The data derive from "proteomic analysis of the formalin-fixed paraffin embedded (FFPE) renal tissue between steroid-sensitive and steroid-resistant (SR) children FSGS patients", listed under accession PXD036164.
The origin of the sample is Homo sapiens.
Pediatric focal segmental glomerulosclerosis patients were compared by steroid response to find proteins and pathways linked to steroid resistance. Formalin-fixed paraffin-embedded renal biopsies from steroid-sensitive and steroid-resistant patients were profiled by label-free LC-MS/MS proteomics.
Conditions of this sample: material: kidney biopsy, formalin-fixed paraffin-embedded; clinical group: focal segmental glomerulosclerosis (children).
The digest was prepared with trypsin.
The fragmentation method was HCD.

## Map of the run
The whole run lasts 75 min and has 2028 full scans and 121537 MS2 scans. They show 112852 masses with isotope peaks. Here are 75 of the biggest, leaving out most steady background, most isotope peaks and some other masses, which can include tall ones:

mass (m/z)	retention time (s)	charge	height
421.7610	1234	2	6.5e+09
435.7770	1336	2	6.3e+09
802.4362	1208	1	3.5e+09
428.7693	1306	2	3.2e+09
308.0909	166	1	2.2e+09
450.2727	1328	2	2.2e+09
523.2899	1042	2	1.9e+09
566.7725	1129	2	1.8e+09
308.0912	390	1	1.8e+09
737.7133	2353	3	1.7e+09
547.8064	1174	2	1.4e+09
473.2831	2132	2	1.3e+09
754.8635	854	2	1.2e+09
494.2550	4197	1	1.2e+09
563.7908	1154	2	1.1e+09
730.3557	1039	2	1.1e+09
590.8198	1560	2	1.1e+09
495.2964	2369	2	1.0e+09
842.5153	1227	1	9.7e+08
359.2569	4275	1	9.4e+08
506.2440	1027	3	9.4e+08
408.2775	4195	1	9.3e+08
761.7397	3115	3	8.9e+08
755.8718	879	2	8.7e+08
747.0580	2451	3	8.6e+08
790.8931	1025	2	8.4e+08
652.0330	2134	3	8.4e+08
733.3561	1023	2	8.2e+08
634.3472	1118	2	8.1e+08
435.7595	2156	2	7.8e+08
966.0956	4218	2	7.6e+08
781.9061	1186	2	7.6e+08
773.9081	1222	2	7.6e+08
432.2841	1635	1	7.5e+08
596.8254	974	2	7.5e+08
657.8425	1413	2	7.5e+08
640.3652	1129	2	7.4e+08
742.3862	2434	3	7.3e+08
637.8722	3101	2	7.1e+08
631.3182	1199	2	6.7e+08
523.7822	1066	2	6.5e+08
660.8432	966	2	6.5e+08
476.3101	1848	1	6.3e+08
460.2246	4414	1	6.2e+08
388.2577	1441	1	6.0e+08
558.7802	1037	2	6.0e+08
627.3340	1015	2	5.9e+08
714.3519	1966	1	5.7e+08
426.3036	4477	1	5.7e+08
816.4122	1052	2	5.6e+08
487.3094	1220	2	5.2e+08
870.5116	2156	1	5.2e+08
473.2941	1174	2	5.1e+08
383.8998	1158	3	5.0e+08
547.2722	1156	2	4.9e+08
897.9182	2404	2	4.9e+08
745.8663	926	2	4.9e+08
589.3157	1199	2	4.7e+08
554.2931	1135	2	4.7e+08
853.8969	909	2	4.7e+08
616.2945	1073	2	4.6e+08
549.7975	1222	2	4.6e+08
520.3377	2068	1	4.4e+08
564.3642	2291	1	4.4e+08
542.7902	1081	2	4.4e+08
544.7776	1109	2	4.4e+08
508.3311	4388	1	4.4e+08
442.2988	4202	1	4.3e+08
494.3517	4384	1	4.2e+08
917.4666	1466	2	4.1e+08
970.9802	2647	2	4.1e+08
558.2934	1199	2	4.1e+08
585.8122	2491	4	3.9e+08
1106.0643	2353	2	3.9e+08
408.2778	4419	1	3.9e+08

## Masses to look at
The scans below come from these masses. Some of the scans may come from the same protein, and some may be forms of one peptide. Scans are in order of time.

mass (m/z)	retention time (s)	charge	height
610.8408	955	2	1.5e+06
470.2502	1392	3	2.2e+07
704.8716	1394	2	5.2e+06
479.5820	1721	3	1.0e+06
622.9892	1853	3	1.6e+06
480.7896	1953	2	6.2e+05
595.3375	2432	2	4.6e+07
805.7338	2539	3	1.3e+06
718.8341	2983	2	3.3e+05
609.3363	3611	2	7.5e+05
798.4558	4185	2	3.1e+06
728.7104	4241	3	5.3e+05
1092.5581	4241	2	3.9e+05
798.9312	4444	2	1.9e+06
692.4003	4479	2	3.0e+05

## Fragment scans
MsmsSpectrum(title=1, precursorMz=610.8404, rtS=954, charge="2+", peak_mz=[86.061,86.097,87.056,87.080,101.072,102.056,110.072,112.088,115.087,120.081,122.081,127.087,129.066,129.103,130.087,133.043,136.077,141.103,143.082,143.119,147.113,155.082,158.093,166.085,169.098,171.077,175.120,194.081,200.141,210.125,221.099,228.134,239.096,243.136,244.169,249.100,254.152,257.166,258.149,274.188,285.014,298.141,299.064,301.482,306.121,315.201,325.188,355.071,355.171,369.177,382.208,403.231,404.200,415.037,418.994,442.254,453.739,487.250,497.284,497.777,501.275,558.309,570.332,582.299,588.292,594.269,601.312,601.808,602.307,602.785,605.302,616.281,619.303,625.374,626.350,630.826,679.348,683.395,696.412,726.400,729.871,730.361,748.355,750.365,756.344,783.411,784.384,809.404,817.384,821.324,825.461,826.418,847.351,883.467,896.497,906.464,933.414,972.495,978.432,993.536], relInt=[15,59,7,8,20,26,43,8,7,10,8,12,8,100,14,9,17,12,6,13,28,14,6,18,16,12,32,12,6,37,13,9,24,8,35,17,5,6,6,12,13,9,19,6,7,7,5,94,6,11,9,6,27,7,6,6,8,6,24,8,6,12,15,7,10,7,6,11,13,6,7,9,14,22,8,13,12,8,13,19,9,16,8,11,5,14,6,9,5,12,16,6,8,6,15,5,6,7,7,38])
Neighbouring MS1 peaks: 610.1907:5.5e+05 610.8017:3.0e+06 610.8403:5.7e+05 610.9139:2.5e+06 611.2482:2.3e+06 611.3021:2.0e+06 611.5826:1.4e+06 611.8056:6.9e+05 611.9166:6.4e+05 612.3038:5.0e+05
Sequences that fit:
* [Formyl]-AKPAEAPAAAAPK	moderate
* AK[Formyl]PAEAPAAAAPK	very weak
The fragments leave the site open.
Source protein: Dihydrolipoyllysine-residue succinyltransferase component of 2-oxoglutarate dehydrogenase complex, mitochondrial (DLST, P36957)
Explained peaks for the leading candidate: 102.056: imm. E; 129.103: y1-H2O; 130.087: y1-NH3; 147.113: y1; 200.141: a2; 210.125: b2-H2O; 228.134: b2; 244.169: y2; 315.201: y3; 325.188: b3; 453.739: b10++; 625.374: y7; 696.412: y8; 825.461: y9; 896.497: y10; 906.464: b10; 993.536: y11

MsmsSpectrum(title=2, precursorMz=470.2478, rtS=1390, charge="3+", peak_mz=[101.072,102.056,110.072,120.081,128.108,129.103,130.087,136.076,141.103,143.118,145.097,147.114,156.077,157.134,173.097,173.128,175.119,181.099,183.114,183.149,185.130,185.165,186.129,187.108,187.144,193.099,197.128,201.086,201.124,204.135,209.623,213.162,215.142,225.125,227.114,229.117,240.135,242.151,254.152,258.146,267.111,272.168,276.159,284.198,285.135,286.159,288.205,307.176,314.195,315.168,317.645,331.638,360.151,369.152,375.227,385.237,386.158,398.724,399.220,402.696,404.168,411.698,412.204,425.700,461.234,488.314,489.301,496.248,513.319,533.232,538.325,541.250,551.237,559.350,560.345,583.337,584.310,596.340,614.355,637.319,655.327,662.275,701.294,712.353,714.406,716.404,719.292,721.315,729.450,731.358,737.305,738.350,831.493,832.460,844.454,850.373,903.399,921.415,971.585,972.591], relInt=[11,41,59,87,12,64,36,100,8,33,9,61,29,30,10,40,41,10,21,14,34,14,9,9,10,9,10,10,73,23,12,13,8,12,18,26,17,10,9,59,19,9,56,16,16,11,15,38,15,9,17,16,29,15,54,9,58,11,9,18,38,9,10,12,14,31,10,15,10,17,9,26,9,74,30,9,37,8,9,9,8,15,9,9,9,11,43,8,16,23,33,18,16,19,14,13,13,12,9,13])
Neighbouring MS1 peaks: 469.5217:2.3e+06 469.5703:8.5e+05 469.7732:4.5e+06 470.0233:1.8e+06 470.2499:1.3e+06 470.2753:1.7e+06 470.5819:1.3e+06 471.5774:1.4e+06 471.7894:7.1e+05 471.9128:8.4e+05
Sequences that fit:
* EHHFEGIALVEK	very strong
Source protein: Aldo-keto reductase family 7 member A3 (AKR7A3, O95154) (or a close relative)
Explained peaks: 102.056: a1; 110.072: imm. H; 120.081: imm. F; 129.103: y1-H2O; 130.087: y1-NH3; 147.114: y1; 157.134: internal IA-CO; 185.130: internal IA; 185.165: internal LV-CO; 213.162: internal LV; 242.151: internal GIA; 258.146: y2-H2O; 267.111: b2; 276.159: y2; 284.198: internal ALV; 285.135: internal HF; 331.638: b5-H2O++; 360.151: b6-H2O++; 369.152: b6++; 375.227: y3; 386.158: b3-H2O; 404.168: b3; 425.700: b7++; 488.314: y4; 533.232: b4-H2O; 551.237: b4; 559.350: y5; 662.275: b5-H2O; 719.292: b6-H2O; 729.450: y7; 737.305: b6; 850.373: b7; 903.399: b8-H2O; 921.415: b8

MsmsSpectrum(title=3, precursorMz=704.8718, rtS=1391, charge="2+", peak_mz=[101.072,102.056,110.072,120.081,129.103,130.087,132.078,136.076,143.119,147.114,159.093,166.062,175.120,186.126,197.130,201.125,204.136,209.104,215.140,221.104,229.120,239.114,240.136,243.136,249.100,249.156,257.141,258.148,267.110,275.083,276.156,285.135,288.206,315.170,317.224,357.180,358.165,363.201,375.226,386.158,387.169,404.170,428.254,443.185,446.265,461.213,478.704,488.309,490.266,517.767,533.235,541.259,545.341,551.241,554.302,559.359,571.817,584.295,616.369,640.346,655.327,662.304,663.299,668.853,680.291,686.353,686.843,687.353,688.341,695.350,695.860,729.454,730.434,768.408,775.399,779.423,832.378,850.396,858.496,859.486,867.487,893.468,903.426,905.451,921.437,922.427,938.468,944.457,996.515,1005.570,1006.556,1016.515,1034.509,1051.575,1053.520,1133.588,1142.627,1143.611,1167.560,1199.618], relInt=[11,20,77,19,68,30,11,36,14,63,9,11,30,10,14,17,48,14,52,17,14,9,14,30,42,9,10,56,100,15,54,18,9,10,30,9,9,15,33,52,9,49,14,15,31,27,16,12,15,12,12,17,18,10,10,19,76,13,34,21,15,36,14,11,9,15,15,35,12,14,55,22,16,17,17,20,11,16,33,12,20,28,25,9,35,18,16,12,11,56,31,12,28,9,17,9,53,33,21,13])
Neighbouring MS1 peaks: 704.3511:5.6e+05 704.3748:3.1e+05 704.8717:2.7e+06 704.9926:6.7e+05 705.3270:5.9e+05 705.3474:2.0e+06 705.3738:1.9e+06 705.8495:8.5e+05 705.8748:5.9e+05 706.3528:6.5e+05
The same neutral mass as scan 2, at another charge and at about the same time. The peaks in common include scan 2's b2, b3, b4, y1, y2, y3, y4 and y7.
Sequences that fit:
* EHHFEGIALVEK	very strong
Source protein: Aldo-keto reductase family 7 member A3 (AKR7A3, O95154) (or a close relative)
Explained peaks: 102.056: a1; 110.072: imm. H; 120.081: imm. F; 129.103: y1-H2O; 130.087: y1-NH3; 147.114: y1; 201.125: internal VE-CO; 229.120: internal VE; 239.114: a2; 249.100: b2-H2O; 257.141: internal HF-CO; 258.148: y2-H2O; 267.110: b2; 276.156: y2; 285.135: internal HF; 375.226: y3; 386.158: b3-H2O; 404.170: b3; 461.213: b8++; 488.309: y4; 533.235: b4-H2O; 551.241: b4; 571.817: y10++; 640.346: y11++; 680.291: b5; 695.860: parent-H2O++; 729.454: y7; 832.378: b7-H2O; 850.396: b7; 858.496: y8; 903.426: b8-H2O; 921.437: b8; 1005.570: y9; 1034.509: b9; 1133.588: b10; 1142.627: y10
Looks chimeric with: IENC[Carbamidomethyl]NYAVELGK/2 at m/z 705.35, with 204.136: y2; 243.136: b2; 357.180: b3; 446.265: y4; 616.369: y6; 1167.560: y10

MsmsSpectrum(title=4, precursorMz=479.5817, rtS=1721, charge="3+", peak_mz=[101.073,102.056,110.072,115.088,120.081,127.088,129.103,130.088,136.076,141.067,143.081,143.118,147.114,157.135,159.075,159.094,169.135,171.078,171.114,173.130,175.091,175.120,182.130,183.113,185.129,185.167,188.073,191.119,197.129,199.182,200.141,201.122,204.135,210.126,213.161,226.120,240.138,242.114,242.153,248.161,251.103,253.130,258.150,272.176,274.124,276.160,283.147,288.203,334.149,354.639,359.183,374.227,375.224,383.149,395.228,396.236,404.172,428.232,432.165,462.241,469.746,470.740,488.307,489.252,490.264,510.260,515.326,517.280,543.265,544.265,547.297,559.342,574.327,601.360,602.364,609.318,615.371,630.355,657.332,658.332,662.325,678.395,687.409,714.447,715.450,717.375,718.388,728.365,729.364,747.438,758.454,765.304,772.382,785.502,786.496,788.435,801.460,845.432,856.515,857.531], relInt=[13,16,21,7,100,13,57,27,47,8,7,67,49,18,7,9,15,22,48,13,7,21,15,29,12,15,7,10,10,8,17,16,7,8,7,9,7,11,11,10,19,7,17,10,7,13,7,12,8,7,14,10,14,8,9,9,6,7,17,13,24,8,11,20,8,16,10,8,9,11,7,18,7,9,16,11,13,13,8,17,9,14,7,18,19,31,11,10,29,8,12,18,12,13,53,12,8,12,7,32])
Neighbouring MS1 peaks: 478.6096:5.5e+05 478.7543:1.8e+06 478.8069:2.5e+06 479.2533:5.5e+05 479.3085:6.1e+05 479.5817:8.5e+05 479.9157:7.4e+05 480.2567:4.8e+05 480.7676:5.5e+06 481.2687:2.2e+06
Compared with scan 3, this peptide measures about 27.99 Da heavier. The peaks in common include scan 3's y1, y2, y3 and y4. Shifted by that mass: scan 3's b3 to 432.165.
Sequences that fit:
* [Formyl]-EHHFEGIALVEK	strong
Source protein: Aldo-keto reductase family 7 member A3 (AKR7A3, O95154) (or a close relative)
Explained peaks: 102.056: imm. E; 110.072: imm. H; 120.081: imm. F; 129.103: y1-H2O; 130.088: y1-NH3; 147.114: y1; 242.153: internal GIA; 258.150: y2-H2O; 276.160: y2; 354.639: b5++; 375.224: y3; 383.149: b6++; 404.172: a3; 432.165: b3; 488.307: y4; 559.342: y5; 765.304: b6

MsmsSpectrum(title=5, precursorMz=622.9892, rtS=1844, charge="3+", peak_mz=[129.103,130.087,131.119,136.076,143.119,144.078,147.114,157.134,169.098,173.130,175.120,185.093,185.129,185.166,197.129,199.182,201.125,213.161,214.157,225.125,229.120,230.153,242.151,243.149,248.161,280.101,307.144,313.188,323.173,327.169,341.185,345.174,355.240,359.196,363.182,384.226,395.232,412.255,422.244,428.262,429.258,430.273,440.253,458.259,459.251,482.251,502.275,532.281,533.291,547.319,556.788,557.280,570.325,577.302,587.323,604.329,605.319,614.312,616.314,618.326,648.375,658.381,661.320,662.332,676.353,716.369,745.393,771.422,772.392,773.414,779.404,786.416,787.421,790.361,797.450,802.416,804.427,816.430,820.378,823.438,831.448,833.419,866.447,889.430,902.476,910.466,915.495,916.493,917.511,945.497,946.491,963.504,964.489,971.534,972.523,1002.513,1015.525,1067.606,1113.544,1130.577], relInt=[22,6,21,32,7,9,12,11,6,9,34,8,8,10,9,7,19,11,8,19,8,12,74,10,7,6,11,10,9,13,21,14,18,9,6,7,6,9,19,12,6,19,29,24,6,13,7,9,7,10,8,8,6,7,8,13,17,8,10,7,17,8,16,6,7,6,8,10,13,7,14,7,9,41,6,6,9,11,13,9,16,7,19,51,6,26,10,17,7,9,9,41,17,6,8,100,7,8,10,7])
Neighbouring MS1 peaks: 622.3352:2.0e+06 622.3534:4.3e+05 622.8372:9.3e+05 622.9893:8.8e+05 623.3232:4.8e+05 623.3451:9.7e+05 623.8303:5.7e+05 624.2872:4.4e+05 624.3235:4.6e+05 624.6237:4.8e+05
Sequences that fit:
* ALQAAYGASAPSMTSATLR	very strong
Source protein: Aldo-keto reductase family 7 member A3 (AKR7A3, O95154)
Explained peaks: 136.076: imm. Y; 157.134: a2; 175.120: y1; 185.129: b2; 313.188: b3; 384.226: b4; 482.251: y9++; 547.319: y5; 616.314: y13-H2O++; 618.326: b6; 648.375: y6; 779.404: y7; 833.419: b9; 866.447: y8; 945.497: y9-H2O; 963.504: y9
Looks chimeric with: IQLVEEELDR/2 at m/z 622.34, with 242.151: b2; 661.320: y5; 790.361: y6; 889.430: y7; 1002.513: y8; 1130.577: y9

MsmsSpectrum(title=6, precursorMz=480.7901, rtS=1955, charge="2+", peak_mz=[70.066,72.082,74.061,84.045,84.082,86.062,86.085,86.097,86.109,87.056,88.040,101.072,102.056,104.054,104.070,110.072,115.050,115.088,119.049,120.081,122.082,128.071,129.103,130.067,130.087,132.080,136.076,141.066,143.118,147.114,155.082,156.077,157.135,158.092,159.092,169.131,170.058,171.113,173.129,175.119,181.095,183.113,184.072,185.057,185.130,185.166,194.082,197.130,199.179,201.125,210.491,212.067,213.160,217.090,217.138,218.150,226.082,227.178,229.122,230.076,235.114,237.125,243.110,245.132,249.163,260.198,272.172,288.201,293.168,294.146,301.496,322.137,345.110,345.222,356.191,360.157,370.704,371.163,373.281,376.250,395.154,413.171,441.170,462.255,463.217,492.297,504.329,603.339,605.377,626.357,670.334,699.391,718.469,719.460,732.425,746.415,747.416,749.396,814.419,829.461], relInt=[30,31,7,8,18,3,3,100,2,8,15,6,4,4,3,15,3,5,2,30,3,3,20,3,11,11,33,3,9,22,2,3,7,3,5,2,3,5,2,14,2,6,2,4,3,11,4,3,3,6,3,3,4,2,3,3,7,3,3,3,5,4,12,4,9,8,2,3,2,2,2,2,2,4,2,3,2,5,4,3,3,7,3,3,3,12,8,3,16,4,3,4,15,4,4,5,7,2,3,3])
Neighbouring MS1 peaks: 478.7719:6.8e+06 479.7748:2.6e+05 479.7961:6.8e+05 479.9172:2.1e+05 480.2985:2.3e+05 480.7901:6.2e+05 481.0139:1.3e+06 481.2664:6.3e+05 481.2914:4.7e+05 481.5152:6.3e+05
Sequences that fit:
* NQIIFAVR	very strong
Source protein: Molybdopterin synthase sulfur carrier subunit (MOCS2, O96033)
Explained peaks: 72.082: imm. V; 84.045: imm. Q-NH3; 86.097: imm. L/I; 87.056: a1; 101.072: imm. Q; 120.081: imm. F; 158.092: y1-NH3; 175.119: y1; 226.082: b2-NH3; 243.110: b2; 345.222: y3; 356.191: b3; 492.297: y4; 605.377: y5; 718.469: y6

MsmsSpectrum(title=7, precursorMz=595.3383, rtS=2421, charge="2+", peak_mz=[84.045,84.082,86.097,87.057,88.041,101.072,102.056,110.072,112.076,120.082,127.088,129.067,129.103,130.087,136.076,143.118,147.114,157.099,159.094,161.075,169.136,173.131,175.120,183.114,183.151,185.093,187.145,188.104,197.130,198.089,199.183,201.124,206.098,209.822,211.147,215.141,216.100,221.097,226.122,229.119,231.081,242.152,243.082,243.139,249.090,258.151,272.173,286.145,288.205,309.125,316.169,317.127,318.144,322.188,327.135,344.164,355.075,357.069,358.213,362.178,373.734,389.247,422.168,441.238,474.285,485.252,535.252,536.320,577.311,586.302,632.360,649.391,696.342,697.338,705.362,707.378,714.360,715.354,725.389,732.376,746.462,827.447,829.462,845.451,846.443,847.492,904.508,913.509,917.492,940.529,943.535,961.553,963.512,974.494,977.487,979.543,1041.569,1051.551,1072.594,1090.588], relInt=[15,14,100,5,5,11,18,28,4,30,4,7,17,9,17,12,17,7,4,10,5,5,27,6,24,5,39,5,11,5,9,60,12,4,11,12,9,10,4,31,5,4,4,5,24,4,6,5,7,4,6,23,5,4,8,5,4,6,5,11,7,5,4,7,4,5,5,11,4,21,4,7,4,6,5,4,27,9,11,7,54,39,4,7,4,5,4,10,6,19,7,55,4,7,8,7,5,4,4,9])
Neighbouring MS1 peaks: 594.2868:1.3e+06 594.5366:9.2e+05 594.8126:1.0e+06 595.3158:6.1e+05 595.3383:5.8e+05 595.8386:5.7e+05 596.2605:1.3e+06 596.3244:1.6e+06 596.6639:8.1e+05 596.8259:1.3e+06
Sequences that fit:
* VEGGTPLFTLR	very strong
Source protein: Dihydrolipoyllysine-residue succinyltransferase component of 2-oxoglutarate dehydrogenase complex, mitochondrial (DLST, P36957)
Explained peaks: 84.045: imm. E-H2O; 86.097: imm. L/I; 102.056: imm. E; 120.082: imm. F; 175.120: y1; 198.089: internal GGT-H2O; 201.124: a2; 216.100: internal GGT; 229.119: b2; 286.145: b3; 288.205: y2; 358.213: internal PLF; 373.734: y6++; 389.247: y3; 536.320: y4; 649.391: y5; 746.462: y6; 847.492: y7; 904.508: y8; 943.535: y9-H2O; 961.553: y9; 1072.594: y10-H2O; 1090.588: y10
Looks chimeric with: M[Oxidation]TILQTYFR/2 at m/z 594.81, with 249.090: b2; 322.188: y2; 362.178: b3; 485.252: y3; 586.302: y4; 714.360: y5; 827.447: y6; 940.529: y7; 1041.569: y8

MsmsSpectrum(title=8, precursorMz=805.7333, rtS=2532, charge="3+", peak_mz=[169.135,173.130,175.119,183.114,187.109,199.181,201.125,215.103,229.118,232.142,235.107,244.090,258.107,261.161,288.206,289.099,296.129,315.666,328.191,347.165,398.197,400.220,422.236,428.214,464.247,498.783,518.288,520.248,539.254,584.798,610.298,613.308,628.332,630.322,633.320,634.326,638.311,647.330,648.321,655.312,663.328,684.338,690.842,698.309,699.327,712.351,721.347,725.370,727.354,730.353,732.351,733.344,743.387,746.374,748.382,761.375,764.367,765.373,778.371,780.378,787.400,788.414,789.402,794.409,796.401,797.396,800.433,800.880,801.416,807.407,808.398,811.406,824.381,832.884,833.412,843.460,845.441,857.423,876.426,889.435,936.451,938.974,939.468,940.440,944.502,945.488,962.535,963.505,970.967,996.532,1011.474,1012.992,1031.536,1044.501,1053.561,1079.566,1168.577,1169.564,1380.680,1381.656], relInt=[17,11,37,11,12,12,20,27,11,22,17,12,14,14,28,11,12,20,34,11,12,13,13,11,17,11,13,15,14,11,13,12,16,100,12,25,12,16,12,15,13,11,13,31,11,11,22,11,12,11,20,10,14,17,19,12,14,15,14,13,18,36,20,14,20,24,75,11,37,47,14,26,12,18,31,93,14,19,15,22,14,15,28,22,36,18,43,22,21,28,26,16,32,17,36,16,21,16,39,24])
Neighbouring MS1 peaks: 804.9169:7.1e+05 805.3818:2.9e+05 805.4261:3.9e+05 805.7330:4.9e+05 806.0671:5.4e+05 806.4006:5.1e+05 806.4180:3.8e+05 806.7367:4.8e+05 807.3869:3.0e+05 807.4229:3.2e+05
Sequences that fit:
* VDLFYLHM[Oxidation]PDHSTPVEETLR	very strong
Source protein: Aldo-keto reductase family 7 member A3 (AKR7A3, O95154)
Explained peaks: 175.119: y1; 187.109: a2; 215.103: b2; 288.206: y2; 328.191: b3; 422.236: y7++; 464.247: y8-NH3++; 518.288: y4; 539.254: internal DLFY; 584.798: y10++; 633.320: y11-H2O++; 638.311: b5; 647.330: y5; 690.842: y12++; 764.367: y13++; 824.381: y14-NH3++; 832.884: y14++; 843.460: y7; 889.435: y15++; 940.440: b16-H2O++; 944.502: y8; 970.967: y16++; 1031.536: y9; 1044.501: y17++; 1168.577: y10; 1380.680: y12

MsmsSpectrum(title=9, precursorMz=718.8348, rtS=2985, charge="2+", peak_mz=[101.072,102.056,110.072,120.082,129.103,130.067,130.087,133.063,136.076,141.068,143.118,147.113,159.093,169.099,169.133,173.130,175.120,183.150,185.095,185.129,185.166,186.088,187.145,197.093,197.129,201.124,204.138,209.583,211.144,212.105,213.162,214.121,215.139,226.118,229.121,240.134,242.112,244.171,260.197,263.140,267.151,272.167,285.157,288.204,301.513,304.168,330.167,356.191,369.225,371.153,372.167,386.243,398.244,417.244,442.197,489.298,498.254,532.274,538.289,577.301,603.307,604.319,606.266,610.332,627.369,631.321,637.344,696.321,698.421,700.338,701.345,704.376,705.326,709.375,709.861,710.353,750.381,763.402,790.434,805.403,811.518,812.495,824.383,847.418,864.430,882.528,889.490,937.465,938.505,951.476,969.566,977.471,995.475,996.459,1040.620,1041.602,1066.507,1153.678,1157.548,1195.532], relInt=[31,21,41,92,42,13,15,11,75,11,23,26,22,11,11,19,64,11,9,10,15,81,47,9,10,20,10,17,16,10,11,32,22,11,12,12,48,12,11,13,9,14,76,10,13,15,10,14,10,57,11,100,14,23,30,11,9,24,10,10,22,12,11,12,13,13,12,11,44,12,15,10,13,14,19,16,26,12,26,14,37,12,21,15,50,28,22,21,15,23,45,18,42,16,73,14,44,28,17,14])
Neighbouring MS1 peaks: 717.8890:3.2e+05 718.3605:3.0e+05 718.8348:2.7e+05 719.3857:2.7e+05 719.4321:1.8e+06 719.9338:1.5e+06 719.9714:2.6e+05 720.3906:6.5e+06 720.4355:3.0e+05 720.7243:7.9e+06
Sequences that fit:
* [Formyl]-NVEAMNFADIER	strong
Source protein: Dihydrolipoyllysine-residue succinyltransferase component of 2-oxoglutarate dehydrogenase complex, mitochondrial (DLST, P36957)
Explained peaks: 102.056: imm. E; 120.082: imm. F; 175.120: y1; 214.121: a2; 242.112: b2; 371.153: b3; 417.244: y3; 442.197: b4; 532.274: y4; 603.307: y5; 750.381: y6; 864.430: y7; 995.475: y8; 1066.507: y9; 1195.532: y10

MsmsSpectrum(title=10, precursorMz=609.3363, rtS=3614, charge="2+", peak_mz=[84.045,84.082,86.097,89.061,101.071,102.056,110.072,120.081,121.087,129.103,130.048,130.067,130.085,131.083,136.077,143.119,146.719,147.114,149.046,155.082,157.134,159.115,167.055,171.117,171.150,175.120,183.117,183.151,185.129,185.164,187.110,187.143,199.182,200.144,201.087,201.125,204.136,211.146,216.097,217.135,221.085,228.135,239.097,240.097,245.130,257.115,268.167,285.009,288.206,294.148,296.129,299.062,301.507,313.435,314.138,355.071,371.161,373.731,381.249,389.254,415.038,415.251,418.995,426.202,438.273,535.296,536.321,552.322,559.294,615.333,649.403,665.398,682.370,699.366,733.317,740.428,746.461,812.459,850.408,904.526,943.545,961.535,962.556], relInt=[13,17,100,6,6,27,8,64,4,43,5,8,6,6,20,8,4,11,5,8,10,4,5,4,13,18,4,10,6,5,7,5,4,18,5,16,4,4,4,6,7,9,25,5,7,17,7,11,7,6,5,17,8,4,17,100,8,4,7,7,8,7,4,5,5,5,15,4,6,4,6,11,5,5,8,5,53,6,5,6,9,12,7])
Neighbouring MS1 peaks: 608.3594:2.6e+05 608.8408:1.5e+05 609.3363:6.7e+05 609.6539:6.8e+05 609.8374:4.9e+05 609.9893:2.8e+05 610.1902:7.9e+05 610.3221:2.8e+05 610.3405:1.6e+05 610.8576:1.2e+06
Relative to scan 7, the neutral mass is about 28.00 Da heavier. The peaks in common include scan 7's y2, y3, y4, y5, y6, y6++, y8 and y9. Shifted by that mass: scan 7's b2 to 257.115, b3 to 314.138.
Sequences that fit:
* [Formyl]-VEGGTPLFTLR	strong
Source protein: Dihydrolipoyllysine-residue succinyltransferase component of 2-oxoglutarate dehydrogenase complex, mitochondrial (DLST, P36957)
Explained peaks: 84.045: imm. E-H2O; 86.097: imm. L/I; 102.056: imm. E; 120.081: imm. F; 121.087: imm. F isotope; 175.120: y1; 216.097: internal GGT; 257.115: b2; 288.206: y2; 296.129: b3-H2O; 314.138: b3; 371.161: b4; 373.731: y6++; 389.254: y3; 415.251: y7-H2O++; 536.321: y4; 649.403: y5; 746.461: y6; 904.526: y8; 943.545: y9-H2O; 961.535: y9

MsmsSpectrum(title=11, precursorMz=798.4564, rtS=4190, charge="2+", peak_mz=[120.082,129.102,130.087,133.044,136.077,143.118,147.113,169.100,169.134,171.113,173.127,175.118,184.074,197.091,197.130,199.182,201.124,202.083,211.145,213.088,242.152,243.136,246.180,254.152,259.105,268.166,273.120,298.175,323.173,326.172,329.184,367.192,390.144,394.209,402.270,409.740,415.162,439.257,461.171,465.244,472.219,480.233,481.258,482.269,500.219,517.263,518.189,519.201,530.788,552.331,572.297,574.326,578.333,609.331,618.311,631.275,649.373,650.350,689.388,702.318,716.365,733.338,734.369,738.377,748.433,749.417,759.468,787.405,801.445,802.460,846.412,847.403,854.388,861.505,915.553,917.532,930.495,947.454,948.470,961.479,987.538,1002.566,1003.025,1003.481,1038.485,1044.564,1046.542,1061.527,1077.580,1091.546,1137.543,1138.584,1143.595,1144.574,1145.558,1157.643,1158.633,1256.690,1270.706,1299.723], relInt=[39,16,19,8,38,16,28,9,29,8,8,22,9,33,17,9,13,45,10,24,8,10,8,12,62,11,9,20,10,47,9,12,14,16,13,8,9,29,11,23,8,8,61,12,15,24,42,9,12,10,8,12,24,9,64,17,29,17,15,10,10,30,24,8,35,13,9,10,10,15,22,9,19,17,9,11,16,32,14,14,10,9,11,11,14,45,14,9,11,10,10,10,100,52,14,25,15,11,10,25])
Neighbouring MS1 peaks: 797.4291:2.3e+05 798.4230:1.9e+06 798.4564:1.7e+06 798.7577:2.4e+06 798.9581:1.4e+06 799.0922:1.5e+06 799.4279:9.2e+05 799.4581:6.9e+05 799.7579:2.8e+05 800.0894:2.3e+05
Sequences that fit:
* [Formyl]-SPILLGSLAHQIYR	very weak
Source protein: 3-hydroxyisobutyrate dehydrogenase, mitochondrial (HIBADH, P31937), if the peptide is right
Explained peaks: 136.077: imm. Y; 175.118: y1; 213.088: b2; 298.175: a3; 326.172: b3; 439.257: b4; 552.331: b5; 987.538: y8; 1044.564: y9; 1157.643: y10; 1270.706: y11

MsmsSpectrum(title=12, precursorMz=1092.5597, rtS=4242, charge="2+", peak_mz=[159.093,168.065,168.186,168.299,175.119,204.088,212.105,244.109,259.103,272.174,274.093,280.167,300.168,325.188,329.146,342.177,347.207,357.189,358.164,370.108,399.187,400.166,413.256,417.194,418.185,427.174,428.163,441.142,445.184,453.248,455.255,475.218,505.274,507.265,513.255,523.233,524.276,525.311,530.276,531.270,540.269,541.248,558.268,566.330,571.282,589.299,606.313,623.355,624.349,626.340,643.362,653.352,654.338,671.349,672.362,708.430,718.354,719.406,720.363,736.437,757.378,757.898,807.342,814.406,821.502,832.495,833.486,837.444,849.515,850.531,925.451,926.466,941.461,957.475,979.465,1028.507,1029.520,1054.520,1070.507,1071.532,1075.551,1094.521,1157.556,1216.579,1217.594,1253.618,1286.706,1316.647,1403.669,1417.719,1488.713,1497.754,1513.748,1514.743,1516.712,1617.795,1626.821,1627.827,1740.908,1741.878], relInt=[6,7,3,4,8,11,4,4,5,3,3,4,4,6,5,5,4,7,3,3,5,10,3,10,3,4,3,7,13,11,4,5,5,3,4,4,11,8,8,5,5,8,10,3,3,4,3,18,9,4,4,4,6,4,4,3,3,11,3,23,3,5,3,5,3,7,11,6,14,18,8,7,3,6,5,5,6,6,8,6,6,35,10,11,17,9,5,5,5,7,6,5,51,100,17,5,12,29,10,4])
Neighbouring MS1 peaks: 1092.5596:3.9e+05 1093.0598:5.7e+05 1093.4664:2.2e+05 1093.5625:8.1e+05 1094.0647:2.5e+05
Sequences that fit:
* SNGWILPTVYQGMYNAITR	strong
Source protein: Aldo-keto reductase family 7 member A3 (AKR7A3, O95154)
Explained peaks: 159.093: imm. W; 175.119: y1; 259.103: b3; 427.174: b4-H2O; 428.163: b4-NH3; 445.184: b4; 541.248: b5-NH3; 558.268: b5; 653.352: b6-H2O; 671.349: b6; 720.363: y6-NH3; 757.378: y13++; 925.451: y8; 1216.579: y10; 1316.647: b12; 1513.748: y13; 1626.821: y14

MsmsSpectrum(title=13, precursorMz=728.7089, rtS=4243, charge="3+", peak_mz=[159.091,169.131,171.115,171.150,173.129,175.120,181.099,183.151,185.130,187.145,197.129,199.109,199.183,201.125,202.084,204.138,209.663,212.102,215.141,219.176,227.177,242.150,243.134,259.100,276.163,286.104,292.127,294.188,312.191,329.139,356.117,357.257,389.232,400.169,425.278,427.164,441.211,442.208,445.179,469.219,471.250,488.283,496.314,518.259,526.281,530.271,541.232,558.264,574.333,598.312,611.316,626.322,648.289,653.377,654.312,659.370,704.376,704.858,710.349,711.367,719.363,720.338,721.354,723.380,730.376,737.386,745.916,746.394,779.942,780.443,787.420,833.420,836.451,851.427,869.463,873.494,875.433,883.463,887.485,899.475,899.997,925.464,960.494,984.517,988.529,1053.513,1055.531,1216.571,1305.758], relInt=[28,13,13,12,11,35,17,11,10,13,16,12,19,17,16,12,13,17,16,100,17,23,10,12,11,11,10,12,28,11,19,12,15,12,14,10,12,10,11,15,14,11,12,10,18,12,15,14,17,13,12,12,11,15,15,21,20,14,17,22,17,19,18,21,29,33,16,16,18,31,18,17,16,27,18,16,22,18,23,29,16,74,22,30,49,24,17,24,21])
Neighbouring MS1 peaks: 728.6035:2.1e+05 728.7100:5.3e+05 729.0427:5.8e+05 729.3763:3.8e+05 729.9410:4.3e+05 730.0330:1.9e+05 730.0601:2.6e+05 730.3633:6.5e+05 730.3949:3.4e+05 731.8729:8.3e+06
The same neutral mass as scan 12, at another charge and at about the same time. Shared peaks include that scan's b3, b4, b5, y1, y8 and y10.
Sequences that fit:
* SNGWILPTVYQGMYNAITR	very strong
Source protein: Aldo-keto reductase family 7 member A3 (AKR7A3, O95154)
Explained peaks: 159.091: imm. W; 175.120: y1; 202.084: b2; 259.100: b3; 276.163: y2; 312.191: internal LPT; 425.278: internal ILPT; 427.164: b4-H2O; 445.179: b4; 518.259: y9-H2O++; 530.271: a5; 541.232: b5-NH3; 558.264: b5; 574.333: y5; 654.312: b6-NH3; 737.386: y6; 851.427: b8-H2O; 869.463: b8; 925.464: y8; 1053.513: y9; 1216.571: y10

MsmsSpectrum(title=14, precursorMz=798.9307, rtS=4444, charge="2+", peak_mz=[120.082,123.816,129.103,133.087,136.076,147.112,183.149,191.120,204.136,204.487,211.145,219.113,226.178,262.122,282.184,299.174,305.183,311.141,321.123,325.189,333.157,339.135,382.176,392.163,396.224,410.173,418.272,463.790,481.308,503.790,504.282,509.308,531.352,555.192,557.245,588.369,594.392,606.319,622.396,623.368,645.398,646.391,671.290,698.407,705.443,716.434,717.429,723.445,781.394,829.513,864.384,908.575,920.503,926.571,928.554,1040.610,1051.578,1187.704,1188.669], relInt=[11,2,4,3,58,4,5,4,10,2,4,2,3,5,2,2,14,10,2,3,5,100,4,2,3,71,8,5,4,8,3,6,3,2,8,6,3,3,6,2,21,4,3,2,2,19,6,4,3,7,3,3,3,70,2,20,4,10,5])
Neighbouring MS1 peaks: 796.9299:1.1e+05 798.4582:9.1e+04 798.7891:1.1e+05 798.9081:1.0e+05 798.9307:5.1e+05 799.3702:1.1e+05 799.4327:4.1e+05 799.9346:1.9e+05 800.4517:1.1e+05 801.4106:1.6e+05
Sequences that fit:
* [Formyl]-FYAFNPLAGGLLTGK	strong
Source protein: Aldo-keto reductase family 7 member A3 (AKR7A3, O95154)
Explained peaks: 120.082: imm. F; 129.103: y1-H2O; 136.076: imm. Y; 147.112: y1; 183.149: internal PL-CO; 191.120: internal AF-CO; 204.136: y2; 211.145: internal PL; 219.113: internal AF; 262.122: internal FN; 282.184: internal PLA; 299.174: internal LAGG; 305.183: y3; 311.141: a2; 321.123: b2-H2O; 325.189: internal NPL; 333.157: internal AFN; 339.135: b2; 382.176: a3; 392.163: b3-H2O; 396.224: internal NPLA; 410.173: b3; 418.272: y4; 463.790: y10++; 509.308: internal PLAGGL; 531.352: y5; 557.245: b4; 588.369: y6; 645.398: y7; 671.290: b5; 716.434: y8; 829.513: y9; 864.384: b7-NH3; 926.571: y10; 1040.610: y11

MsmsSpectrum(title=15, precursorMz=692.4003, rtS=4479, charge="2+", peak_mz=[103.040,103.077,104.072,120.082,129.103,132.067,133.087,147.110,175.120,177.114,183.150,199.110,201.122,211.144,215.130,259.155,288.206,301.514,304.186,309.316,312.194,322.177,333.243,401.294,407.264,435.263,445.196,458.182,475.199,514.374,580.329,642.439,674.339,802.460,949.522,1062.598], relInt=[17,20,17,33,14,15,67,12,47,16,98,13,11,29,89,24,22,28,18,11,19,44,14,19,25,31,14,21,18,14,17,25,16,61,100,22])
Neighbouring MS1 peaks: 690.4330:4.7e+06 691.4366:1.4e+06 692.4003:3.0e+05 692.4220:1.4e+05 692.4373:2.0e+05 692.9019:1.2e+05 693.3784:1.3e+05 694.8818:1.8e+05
Sequences that fit:
* [Gln->pyro-Glu]-QLPIFC[Carbamidomethyl]QLILR	very strong
Source protein: Inverted formin-2 (INF2, Q27J81)
Explained peaks: 120.082: imm. F; 175.120: y1; 183.150: internal LP-CO; 211.144: internal LP; 288.206: y2; 322.177: b3; 401.294: y3; 407.264: a4; 435.263: b4; 514.374: y4; 580.329: y9++; 642.439: y5; 802.460: y6; 949.522: y7; 1062.598: y8

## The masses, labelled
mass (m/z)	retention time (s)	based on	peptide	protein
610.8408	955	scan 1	[Formyl]-AKPAEAPAAAAPK (site uncertain)	DLST
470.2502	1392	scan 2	EHHFEGIALVEK	AKR7A3 (or a close relative)
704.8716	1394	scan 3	EHHFEGIALVEK	AKR7A3 (or a close relative)
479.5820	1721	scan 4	[Formyl]-EHHFEGIALVEK	AKR7A3 (or a close relative)
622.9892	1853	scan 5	ALQAAYGASAPSMTSATLR	AKR7A3
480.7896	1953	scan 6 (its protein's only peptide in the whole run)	NQIIFAVR	MOCS2 (rests on one peptide)
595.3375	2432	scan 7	VEGGTPLFTLR	DLST
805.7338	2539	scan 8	VDLFYLHM[Oxidation]PDHSTPVEETLR	AKR7A3
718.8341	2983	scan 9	[Formyl]-NVEAMNFADIER	DLST
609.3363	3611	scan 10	[Formyl]-VEGGTPLFTLR	DLST
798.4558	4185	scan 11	[Formyl]-SPILLGSLAHQIYR (only a guess)	HIBADH, if the peptide is right
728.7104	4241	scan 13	SNGWILPTVYQGMYNAITR	AKR7A3
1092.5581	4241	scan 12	SNGWILPTVYQGMYNAITR	AKR7A3
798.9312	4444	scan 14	[Formyl]-FYAFNPLAGGLLTGK	AKR7A3
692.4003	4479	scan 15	[Gln->pyro-Glu]-QLPIFC[Carbamidomethyl]QLILR	INF2

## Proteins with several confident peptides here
- Scans 1, 7, 9 and 10: 3 peptides of Dihydrolipoyllysine-residue succinyltransferase component of 2-oxoglutarate dehydrogenase complex, mitochondrial (DLST, P36957). These scans cover residues 134-144, 153-165 and 334-345 of its 453 residues.
- Scans 2, 3, 4, 5, 8, 12, 13 and 14: 5 peptides of Aldo-keto reductase family 7 member A3 (AKR7A3, O95154). These scans cover residues 107-126, 159-177, 194-208 and 239-269 of its 331 residues. 1 of the peptides could also come from a close relative.